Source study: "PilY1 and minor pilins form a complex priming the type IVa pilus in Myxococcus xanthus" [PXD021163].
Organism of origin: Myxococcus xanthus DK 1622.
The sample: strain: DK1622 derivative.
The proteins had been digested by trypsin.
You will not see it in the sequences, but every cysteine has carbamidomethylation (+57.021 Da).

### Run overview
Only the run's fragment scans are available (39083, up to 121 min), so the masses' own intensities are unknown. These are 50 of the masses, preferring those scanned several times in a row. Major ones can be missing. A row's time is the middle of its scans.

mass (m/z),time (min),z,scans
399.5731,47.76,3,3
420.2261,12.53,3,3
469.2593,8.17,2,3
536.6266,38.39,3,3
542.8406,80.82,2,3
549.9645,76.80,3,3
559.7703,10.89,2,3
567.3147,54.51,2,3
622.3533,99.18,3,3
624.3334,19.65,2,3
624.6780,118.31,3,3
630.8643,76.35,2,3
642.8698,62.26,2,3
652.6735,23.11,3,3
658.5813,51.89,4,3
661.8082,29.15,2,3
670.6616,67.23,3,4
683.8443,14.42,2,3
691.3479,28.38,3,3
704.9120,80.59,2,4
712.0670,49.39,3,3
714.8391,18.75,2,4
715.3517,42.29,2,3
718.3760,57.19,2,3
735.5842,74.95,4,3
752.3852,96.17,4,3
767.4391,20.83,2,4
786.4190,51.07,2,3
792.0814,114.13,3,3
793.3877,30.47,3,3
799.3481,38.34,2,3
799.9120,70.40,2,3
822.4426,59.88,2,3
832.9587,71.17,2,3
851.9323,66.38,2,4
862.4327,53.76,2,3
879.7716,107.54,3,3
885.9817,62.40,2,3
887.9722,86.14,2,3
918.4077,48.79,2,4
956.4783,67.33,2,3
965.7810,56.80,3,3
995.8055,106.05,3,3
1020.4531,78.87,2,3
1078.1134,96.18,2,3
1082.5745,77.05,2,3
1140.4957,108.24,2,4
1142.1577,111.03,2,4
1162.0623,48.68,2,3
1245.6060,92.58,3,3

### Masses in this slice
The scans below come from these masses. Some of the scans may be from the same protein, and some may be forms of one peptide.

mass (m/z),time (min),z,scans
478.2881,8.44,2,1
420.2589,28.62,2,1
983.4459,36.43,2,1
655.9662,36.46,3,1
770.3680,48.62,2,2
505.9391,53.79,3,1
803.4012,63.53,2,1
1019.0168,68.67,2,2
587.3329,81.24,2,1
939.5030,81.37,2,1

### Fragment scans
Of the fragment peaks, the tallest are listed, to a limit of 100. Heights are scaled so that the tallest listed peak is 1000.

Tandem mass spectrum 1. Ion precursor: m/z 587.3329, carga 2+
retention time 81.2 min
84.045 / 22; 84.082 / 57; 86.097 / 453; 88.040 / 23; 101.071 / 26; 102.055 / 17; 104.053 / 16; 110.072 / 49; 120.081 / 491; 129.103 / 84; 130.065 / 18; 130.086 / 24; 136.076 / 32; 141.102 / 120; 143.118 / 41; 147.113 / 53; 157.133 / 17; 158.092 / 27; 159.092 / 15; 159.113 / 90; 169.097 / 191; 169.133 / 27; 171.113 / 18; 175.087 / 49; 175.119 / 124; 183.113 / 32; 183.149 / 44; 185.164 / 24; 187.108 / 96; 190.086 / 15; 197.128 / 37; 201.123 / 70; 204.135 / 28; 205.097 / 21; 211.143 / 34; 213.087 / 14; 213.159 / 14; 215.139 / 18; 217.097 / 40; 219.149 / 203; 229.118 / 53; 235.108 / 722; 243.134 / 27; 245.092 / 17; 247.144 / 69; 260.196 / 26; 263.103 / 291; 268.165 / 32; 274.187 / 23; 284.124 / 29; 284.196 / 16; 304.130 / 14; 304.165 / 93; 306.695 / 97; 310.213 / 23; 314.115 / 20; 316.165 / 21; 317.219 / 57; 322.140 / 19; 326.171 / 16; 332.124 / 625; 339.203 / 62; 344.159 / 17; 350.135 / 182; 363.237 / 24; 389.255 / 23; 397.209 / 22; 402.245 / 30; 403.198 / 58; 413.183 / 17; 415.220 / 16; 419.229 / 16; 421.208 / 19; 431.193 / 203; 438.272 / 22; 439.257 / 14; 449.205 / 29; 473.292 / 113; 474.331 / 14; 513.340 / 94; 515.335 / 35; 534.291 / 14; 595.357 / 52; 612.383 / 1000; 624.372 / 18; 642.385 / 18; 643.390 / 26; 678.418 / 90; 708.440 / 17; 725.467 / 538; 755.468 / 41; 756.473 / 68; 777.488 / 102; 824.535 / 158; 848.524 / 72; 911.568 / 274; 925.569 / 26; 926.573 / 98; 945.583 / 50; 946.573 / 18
Labelled peaks:
* 175.12 = y1+ +R
* 274.19 = y2+ +V
* 402.25 = y3+ +Q
* 515.34 = y4+ +L
* 612.38 = y5+ +P
* 306.70 = y5++
* 725.47 = y6+ +L
* 363.24 = y6++
* 824.54 = y7+ +V
* 911.57 = y8+ +S
* 263.10 = b2+ +DF
* 350.14 = b3+ +S
* 449.21 = b4+ +V
* 158.09 = y1-NH3+
* 595.36 = y5-NH3+
* 708.44 = y6-NH3+
* 245.09 = b2-H2O+
* 332.12 = b3-H2O+
* 431.19 = b4-H2O+
* 88.04 = a1+
* 235.11 = a2+
* 322.14 = a3+
* 421.21 = a4+
* 159.11 = SV-CO internal
* 169.10 = SV-H2O internal
* 183.15 = LP-CO internal
* 185.16 = VL-CO internal
* 187.11 = SV internal
* 211.14 = LP internal
* 213.16 = VL internal
* 310.21 = VLP internal
* 339.20 = PLQ internal
* 438.27 = PLQV internal
* 84.05 = Q-NH3 immonium
* 86.10 = L/I immonium
* 101.07 = Q immonium
* 120.08 = F immonium
Candidate: DFSVLPLQVR
Conf.: near certain, 99%
Alternative assignments: none close
Further peaks fit a co-eluting peptide: IDPAVGFTLLK, charge 2, m/z 587.35; its peaks: y1+ 147.11, b2+ 229.12, y2+ 260.20, b3+ 326.17, b4+ 397.21, y4+ 474.33, y6+ 678.42, y7+ 777.49, y8+ 848.52, y9+ 945.58

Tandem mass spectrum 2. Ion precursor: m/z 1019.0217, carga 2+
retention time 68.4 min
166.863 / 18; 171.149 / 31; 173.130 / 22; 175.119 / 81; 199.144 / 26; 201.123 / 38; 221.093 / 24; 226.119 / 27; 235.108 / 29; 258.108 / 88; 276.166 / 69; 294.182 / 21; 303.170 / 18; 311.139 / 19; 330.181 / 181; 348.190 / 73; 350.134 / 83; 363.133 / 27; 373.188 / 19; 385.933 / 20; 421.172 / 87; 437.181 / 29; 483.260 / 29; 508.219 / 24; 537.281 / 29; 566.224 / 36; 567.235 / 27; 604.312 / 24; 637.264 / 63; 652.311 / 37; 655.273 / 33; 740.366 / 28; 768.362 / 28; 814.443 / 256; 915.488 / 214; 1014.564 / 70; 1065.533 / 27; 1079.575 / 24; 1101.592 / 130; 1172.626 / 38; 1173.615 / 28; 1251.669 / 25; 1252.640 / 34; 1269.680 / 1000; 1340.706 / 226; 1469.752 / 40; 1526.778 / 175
Labelled peaks:
* 604.31 = y5+
* 814.44 = y7+ +PL
* 915.49 = y8+ +T
* 1014.56 = y9+ +V
* 1101.59 = y10+ +S
* 1172.63 = y11+ +A
* 1269.68 = y12+ +P
* 1340.71 = y13+ +A
* 1469.75 = y14+ +E
* 1526.78 = y15+ +G
* 201.12 = b2+ +LS
* 348.19 = b3+ +F
* 768.36 = b7+
* 1251.67 = y12-H2O+
* 1252.64 = y12-NH3+
* 330.18 = b3-H2O+
* 173.13 = a2+
* 740.37 = a7+
* 221.09 = YG internal
* 235.11 = SF internal
* 258.11 = QE internal
* 311.14 = FY internal
* 350.13 = YGE internal
* 421.17 = YGEA internal
Candidate: LSFYGEAPASVTPLRQETA
Conf.: near certain, 99%
Alternative assignments: none close

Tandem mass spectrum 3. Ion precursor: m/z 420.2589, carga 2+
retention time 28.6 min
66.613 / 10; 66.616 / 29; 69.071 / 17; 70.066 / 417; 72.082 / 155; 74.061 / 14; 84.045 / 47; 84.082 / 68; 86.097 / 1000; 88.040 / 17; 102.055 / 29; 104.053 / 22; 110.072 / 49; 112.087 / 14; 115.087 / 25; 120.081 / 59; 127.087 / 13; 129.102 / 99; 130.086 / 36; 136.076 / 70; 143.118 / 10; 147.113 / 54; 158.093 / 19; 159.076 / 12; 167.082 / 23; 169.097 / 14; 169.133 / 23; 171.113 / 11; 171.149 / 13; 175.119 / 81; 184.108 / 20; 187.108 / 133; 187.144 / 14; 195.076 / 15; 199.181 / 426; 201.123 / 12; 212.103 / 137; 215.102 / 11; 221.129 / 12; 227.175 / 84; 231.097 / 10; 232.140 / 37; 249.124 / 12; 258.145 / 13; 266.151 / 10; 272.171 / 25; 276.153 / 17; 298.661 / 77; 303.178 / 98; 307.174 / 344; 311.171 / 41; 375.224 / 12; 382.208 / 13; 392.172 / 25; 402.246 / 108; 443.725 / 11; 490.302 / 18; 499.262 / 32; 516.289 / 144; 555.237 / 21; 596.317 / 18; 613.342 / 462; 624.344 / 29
Labelled peaks:
* 175.12 = y1+ +R
* 232.14 = y2+ +G
* 303.18 = y3+ +A
* 402.25 = y4+ +V
* 516.29 = y5+ +N
* 613.34 = y6+ +P
* 307.17 = y6++
* 227.18 = b2+ +II
* 158.09 = y1-NH3+
* 499.26 = y5-NH3+
* 596.32 = y6-NH3+
* 298.66 = y6-NH3++
* 199.18 = a2+
* 143.12 = VA-CO internal
* 171.11 = VA internal
* 184.11 = PN-CO internal
* 212.10 = PN internal
* 311.17 = PNV internal
* 382.21 = PNVA internal
* 70.07 = P immonium
* 72.08 = V immonium
* 86.10 = L/I immonium
* 112.09 = R-NH3 immonium
Candidate: IIPNVAGR
Conf.: near certain, 99%
Alternative assignments: none close

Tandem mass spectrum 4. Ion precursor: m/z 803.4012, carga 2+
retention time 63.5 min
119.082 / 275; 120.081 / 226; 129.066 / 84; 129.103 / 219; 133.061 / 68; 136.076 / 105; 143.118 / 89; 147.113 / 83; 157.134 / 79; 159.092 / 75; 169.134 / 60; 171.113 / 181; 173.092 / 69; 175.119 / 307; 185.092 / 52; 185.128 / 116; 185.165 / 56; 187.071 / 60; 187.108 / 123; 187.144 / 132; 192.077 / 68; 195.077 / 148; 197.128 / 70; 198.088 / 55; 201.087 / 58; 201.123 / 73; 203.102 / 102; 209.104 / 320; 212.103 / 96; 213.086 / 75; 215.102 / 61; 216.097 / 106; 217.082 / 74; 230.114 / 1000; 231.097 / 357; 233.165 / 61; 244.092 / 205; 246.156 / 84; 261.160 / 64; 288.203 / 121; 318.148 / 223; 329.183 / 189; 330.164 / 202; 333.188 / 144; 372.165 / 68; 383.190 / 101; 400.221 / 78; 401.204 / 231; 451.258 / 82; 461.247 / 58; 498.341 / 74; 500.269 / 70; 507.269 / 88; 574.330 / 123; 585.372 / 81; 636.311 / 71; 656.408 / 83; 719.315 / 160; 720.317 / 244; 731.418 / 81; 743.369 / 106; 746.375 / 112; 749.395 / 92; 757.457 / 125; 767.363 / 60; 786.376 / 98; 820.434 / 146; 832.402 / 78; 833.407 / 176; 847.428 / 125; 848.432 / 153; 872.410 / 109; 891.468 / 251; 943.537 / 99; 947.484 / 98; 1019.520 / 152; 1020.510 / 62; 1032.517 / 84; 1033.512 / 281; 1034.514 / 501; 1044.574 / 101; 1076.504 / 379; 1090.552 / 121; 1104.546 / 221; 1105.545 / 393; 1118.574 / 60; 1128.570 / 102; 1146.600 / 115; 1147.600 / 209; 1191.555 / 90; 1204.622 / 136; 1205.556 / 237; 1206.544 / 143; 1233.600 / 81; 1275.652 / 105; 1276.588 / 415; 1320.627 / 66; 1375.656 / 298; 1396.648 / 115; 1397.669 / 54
Labelled peaks: nothing assigned
Candidate: unknown
Part of the spectrum fits: TEVAVAWTGDISQAR, charge 2, m/z 802.41; its peaks: y1+ 175.12, b2+ 231.10, y2+ 246.16, b3+ 330.16, b4+ 401.20, y4+ 461.25, b5+ 500.27, y5+ 574.33, y7+ 746.38, y8+ 847.43, y9+ 1033.51, y10+ 1104.55

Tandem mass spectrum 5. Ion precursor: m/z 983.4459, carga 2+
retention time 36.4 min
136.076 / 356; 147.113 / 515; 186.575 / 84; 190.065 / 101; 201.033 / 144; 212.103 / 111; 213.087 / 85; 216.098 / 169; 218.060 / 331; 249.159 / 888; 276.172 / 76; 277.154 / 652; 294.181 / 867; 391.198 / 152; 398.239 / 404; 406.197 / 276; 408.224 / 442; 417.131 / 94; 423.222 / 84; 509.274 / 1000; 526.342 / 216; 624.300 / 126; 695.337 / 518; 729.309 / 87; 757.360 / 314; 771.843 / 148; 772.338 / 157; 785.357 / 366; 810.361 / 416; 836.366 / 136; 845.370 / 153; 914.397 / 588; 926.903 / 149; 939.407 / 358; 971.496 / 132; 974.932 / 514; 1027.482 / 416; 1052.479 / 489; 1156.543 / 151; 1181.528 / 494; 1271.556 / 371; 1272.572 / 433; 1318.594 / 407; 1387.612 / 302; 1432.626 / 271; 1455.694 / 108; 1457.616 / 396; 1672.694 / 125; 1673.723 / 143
Labelled peaks:
* 147.11 = y1+ +K
* 294.18 = y2+ +F
* 408.22 = y3+ +N
* 509.27 = y4+ +T
* 624.30 = y5+ +D
* 695.34 = y6+ +A
* 810.36 = y7+ +D
* 939.41 = y8+ +E
* 1052.48 = y9+ +L
* 1181.53 = y10+ +E
* 1318.59 = y11+ +H
* 1432.63 = y12+ +N
* 845.37 = y14++ +EQ
* 926.90 = y15++ +Y
* 277.15 = b2+ +IY
* 406.20 = b3+ +E
* 785.36 = b6+ +QNH
* 914.40 = b7+ +E
* 1027.48 = b8+ +L
* 1156.54 = b9+ +E
* 1271.56 = b10+ +D
* 1457.62 = b12+ +AD
* 729.31 = b12++
* 1672.69 = b14+ +TN
* 276.17 = y2-H2O+
* 391.20 = y3-NH3+
* 771.84 = y13-H2O++
* 772.34 = y13-NH3++
* 836.37 = y14-H2O++
* 249.16 = a2+
* 757.36 = a6+
* 974.93 = p-NH3++
* 216.10 = TN internal
* 136.08 = Y immonium
Candidate: IYEQNHELEDADTNFK
Conf.: near certain, 99%
Alternative assignments: none close

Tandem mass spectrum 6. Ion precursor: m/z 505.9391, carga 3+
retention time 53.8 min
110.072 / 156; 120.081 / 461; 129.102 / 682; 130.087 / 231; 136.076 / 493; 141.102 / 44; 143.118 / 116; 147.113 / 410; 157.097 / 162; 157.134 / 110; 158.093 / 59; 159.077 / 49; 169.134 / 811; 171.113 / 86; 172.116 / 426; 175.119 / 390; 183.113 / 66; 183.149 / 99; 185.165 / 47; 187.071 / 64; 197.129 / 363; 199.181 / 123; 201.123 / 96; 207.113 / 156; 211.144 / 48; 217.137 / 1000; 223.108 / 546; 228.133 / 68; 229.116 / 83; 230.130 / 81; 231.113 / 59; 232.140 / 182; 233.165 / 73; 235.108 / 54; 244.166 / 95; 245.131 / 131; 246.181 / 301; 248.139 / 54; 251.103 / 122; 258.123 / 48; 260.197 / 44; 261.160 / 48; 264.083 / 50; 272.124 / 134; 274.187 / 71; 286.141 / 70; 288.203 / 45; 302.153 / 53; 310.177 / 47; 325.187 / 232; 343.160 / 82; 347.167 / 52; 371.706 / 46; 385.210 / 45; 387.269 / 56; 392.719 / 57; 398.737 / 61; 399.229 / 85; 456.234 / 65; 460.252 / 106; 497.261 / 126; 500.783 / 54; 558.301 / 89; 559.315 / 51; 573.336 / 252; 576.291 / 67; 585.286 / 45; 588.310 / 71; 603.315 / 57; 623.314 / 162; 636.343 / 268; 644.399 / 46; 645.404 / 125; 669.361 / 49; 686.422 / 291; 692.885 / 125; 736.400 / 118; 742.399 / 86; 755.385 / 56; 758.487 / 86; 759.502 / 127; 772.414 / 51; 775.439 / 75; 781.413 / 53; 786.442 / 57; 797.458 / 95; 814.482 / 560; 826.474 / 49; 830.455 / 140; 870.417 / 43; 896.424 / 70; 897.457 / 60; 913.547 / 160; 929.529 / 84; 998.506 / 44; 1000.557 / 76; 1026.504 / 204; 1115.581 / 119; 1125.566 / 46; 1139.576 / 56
Labelled peaks:
* 147.11 = y1+ +K
* 246.18 = y2+ +V
* 603.32 = y5+ +PME
* 830.46 = y7+ +AR
* 929.53 = y8+ +V
* 1000.56 = y9+ +A
* 500.78 = y9++
* 1115.58 = y10+ +D
* 558.30 = y10++
* 636.34 = y12++ +GV
* 692.89 = y13++ +L
* 245.13 = b2+ +ML
* 302.15 = b3+ +G
* 129.10 = y1-H2O+
* 130.09 = y1-NH3+
* 497.26 = b10-NH3++
* 217.14 = a2+
* 272.12 = GVD internal
* 286.14 = VDA internal
* 343.16 = GVDA internal
* 385.21 = LGVD internal
Candidate: MLGVDAVARPMEVK
Conf.: near certain, 99%
Alternative assignments: none close

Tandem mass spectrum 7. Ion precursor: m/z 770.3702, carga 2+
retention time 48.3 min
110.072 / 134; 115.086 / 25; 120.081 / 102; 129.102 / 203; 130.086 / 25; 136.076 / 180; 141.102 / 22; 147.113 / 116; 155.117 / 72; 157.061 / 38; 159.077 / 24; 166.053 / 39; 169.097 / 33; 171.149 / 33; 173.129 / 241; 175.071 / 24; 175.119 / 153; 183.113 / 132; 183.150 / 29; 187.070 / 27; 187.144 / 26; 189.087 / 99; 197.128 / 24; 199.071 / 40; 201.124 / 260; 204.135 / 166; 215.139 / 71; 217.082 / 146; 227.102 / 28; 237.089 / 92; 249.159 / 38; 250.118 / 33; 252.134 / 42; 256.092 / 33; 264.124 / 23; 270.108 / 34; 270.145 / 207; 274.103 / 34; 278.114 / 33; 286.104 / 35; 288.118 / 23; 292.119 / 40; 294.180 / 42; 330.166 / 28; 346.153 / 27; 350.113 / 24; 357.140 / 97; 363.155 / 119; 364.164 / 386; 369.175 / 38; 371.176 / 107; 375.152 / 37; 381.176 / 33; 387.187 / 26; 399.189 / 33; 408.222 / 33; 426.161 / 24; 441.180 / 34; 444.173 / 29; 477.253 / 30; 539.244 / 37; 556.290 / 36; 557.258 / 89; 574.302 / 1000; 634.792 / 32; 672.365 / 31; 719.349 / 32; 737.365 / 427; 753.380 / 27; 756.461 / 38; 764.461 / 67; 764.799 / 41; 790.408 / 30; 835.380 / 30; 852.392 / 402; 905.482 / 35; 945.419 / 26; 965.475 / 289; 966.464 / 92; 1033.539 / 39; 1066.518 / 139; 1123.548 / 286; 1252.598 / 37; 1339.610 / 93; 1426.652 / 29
Labelled peaks:
* 147.11 = y1+ +K
* 204.14 = y2+ +G
* 364.16 = y3+ +C
* 477.25 = y4+ +L
* 574.30 = y5+ +P
* 737.37 = y6+ +Y
* 852.39 = y7+ +D
* 965.48 = y8+ +I
* 1066.52 = y9+ +T
* 1123.55 = y10+ +G
* 1252.60 = y11+ +E
* 1339.61 = y12+ +S
* 1426.65 = y13+ +S
* 201.12 = b2+ +LS
* 129.10 = y1-H2O+
* 130.09 = y1-NH3+
* 346.15 = y3-H2O+
* 183.11 = b2-H2O+
* 270.15 = b3-H2O+
* 399.19 = b4-H2O+
* 557.26 = b6-H2O+
* 173.13 = a2+
* 157.06 = SS-H2O internal
* 159.08 = GT internal
* 175.07 = SS internal
* 187.07 = EG internal
* 187.14 = TI-CO internal
* 189.09 = SE-CO internal
* 197.13 = TI-H2O internal
* 199.07 = SE-H2O internal
* 215.14 = TI internal
* 217.08 = SE internal
* 256.09 = SEG-H2O internal
* 270.11 = EGT-H2O internal
* 274.10 = SEG internal
* 288.12 = EGT internal
* 330.17 = TID internal
* 371.18 = PLC internal
* 375.15 = SEGT internal
* 387.19 = GTID internal
* 136.08 = Y immonium
Candidate: LSSEGTIDYPLCGK
Conf.: near certain, 99%
Alternative assignments: none close

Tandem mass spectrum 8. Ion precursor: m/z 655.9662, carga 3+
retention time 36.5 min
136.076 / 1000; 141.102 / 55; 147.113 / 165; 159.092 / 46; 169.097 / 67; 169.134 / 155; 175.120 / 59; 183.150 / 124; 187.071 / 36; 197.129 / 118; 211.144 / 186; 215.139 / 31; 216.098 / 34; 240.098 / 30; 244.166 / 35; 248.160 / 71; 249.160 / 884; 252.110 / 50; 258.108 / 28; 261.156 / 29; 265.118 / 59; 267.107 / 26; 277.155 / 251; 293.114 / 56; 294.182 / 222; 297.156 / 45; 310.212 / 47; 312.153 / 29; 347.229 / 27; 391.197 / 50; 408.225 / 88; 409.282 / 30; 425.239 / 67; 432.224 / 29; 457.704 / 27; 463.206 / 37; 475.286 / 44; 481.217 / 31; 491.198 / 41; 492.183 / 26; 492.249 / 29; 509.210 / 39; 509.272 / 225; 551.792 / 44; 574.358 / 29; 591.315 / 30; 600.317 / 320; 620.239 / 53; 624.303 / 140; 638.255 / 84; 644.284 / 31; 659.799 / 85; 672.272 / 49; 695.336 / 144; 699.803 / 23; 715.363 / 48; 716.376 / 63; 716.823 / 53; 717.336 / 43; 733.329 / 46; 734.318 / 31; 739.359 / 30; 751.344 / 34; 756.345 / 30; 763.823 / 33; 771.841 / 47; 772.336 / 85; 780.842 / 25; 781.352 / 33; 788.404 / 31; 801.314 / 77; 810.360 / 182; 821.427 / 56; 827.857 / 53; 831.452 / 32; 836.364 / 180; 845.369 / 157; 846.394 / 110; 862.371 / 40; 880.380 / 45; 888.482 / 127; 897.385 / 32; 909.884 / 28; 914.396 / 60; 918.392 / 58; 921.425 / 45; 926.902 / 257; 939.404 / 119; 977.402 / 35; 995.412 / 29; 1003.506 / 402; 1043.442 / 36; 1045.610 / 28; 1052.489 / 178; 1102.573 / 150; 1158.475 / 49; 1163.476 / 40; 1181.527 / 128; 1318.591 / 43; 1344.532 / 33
The same neutral mass as scan 5, in a different charge state and at about the same time. Recurring here: scan 5's y6+, y7+, y8+, y9+, y10+, y11+, y14++ and y15++.
Labelled peaks:
* 147.11 = y1+ +K
* 294.18 = y2+ +F
* 408.23 = y3+ +N
* 509.27 = y4+ +T
* 624.30 = y5+ +D
* 695.34 = y6+ +A
* 810.36 = y7+ +D
* 939.40 = y8+ +E
* 1052.49 = y9+ +L
* 1181.53 = y10+ +E
* 1318.59 = y11+ +H
* 659.80 = y11++
* 716.82 = y12++ +N
* 780.84 = y13++ +Q
* 845.37 = y14++ +E
* 926.90 = y15++ +Y
* 277.16 = b2+ +IY
* 914.40 = b7+
* 457.70 = b7++
* 391.20 = y3-NH3+
* 492.25 = y4-NH3+
* 771.84 = y13-H2O++
* 772.34 = y13-NH3++
* 836.36 = y14-H2O++
* 918.39 = y15-NH3++
* 827.86 = b14-H2O++
* 249.16 = a2+
* 187.07 = DA internal
* 216.10 = TN internal
* 240.10 = EQ-H2O internal
* 252.11 = NH internal
* 258.11 = EQ internal
* 265.12 = YE-CO internal
* 267.11 = HE internal
* 293.11 = YE internal
* 509.21 = EQNH internal
* 136.08 = Y immonium
Candidate: IYEQNHELEDADTNFK
Conf.: near certain, 99%
Alternative assignments: none close
Further peaks fit a co-eluting peptide: LPVDGGEAVQVTK, charge 2, m/z 656.86; its peaks: b2+ 211.14, y2+ 248.16, b3+ 310.21, y3+ 347.23, b4+ 425.24, y4+ 475.29, y5+ 574.36, b8+ 739.36, y8+ 831.45, y9+ 888.48, y10+ 1003.51, y11+ 1102.57

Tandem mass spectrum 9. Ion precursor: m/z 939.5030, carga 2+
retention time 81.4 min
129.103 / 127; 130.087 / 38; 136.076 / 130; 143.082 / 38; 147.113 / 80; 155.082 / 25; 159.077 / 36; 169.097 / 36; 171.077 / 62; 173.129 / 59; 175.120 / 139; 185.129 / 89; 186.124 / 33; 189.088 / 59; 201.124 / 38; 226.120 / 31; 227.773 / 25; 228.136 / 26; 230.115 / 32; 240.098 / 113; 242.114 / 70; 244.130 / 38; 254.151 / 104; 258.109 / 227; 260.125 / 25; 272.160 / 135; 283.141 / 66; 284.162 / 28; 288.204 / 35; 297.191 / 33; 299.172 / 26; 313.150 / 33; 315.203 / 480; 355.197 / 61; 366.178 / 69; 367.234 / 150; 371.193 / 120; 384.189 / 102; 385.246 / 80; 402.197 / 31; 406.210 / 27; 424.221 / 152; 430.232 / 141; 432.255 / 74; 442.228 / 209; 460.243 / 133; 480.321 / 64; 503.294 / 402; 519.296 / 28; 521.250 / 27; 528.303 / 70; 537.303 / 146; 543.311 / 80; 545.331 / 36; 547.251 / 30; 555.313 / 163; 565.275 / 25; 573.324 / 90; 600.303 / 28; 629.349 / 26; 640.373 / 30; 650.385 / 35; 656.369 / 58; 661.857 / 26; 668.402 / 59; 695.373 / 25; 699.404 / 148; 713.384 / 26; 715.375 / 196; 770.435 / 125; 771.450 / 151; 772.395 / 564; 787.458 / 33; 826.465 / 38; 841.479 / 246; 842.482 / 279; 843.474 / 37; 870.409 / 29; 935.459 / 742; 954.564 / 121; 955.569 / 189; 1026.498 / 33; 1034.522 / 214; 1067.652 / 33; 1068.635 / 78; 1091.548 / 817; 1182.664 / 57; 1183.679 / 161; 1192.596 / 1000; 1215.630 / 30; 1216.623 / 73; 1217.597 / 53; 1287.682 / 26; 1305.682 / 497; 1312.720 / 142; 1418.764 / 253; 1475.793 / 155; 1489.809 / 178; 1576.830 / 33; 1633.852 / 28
Labelled peaks:
* 175.12 = y1+ +R
* 288.20 = y2+ +I
* 432.26 = y4+ +GS
* 503.29 = y5+ +A
* 715.38 = y7+ +PD
* 772.40 = y8+ +G
* 935.46 = y9+ +Y
* 1034.52 = y10+ +V
* 1091.55 = y11+ +G
* 1192.60 = y12+ +T
* 1305.68 = y13+ +L
* 1418.76 = y14+ +L
* 1489.81 = y15+ +A
* 189.09 = b2+ +ST
* 460.24 = b5+ +SIA
* 573.32 = b6+ +L
* 787.46 = b8+ +LT
* 1287.68 = y13-H2O+
* 171.08 = b2-H2O+
* 258.11 = b3-H2O+
* 371.19 = b4-H2O+
* 442.23 = b5-H2O+
* 555.31 = b6-H2O+
* 668.40 = b7-H2O+
* 826.47 = b9-H2O+
* 545.33 = a6+
* 155.08 = GP internal
* 159.08 = TG internal
* 173.13 = SI-CO internal
* 185.13 = IA internal
* 201.12 = SI internal
* 254.15 = SIA-H2O internal
* 272.16 = SIA internal
* 385.25 = SIAL internal
* 136.08 = Y immonium
Candidate: STSIALLTGVYGPDAGSIR
Conf.: near certain, 99%
Alternative assignments: none close

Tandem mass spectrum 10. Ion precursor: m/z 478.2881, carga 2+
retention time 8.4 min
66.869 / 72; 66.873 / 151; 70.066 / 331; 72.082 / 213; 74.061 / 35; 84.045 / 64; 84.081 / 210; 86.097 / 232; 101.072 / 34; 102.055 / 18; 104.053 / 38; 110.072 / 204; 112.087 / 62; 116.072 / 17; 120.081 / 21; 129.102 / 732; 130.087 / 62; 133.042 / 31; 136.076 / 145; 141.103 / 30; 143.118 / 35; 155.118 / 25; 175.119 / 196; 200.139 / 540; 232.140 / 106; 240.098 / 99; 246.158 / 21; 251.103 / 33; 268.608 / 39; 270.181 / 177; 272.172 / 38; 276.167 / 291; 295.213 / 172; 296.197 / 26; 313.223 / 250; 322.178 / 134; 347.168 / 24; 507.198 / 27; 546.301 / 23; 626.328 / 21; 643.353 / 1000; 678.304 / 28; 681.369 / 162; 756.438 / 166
Labelled peaks:
* 175.12 = y1+ +R
* 246.16 = y2+ +A
* 546.30 = y5+ +AQT
* 643.35 = y6+ +P
* 322.18 = y6++
* 756.44 = y7+ +I
* 200.14 = b2+ +AK
* 313.22 = b3+ +I
* 626.33 = y6-NH3+
* 295.21 = b3-H2O+
* 296.20 = b3-NH3+
* 70.07 = P immonium
* 74.06 = T immonium
* 84.05 = Q-NH3 immonium
* 84.08 = K-NH3 immonium
* 86.10 = L/I immonium
* 101.07 = Q immonium
* 112.09 = R-NH3 immonium
Candidate: AKIPAQTAR
Conf.: near certain, 99%
Alternative assignments: none close

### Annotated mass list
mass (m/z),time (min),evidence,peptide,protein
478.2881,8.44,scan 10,AKIPAQTAR,"General secretion pathway protein E, N-terminal domain protein (Q1D3E0)"
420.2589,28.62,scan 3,IIPNVAGR,"General secretion pathway protein E, N-terminal domain protein (Q1D3E0)"
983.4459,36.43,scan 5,IYEQNHELEDADTNFK,"General secretion pathway protein E, N-terminal domain protein (Q1D3E0)"
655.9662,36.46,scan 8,IYEQNHELEDADTNFK,"General secretion pathway protein E, N-terminal domain protein (Q1D3E0)"
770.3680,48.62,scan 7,LSSEGTIDYPLCGK,Polysaccharide biosynthesis/export protein (Q1DB14)
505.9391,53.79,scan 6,MLGVDAVARPMEVK,"ABC transporter, ATP-binding protein (Q1DCI9)"
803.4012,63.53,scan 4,no label,-
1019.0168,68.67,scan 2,LSFYGEAPASVTPLRQETA,"ABC transporter, ATP-binding protein (Q1DCI9)"
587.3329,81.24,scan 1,DFSVLPLQVR,"General secretion pathway protein E, N-terminal domain protein (Q1D3E0)"
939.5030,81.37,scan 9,STSIALLTGVYGPDAGSIR,"ABC transporter, ATP-binding protein (Q1DCI9)"

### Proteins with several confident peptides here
- Scans 1, 3, 5, 8 and 10: 4 peptides of General secretion pathway protein E, N-terminal domain protein (MXAN_4667, Q1D3E0). These scans cover residues 77-95, 125-132 and 142-157 of its 251 residues.
- Scans 2, 6 and 9: 3 peptides of ABC transporter, ATP-binding protein (MXAN_1377, Q1DCI9). These scans cover residues 49-81 and 254-272 of its 272 residues.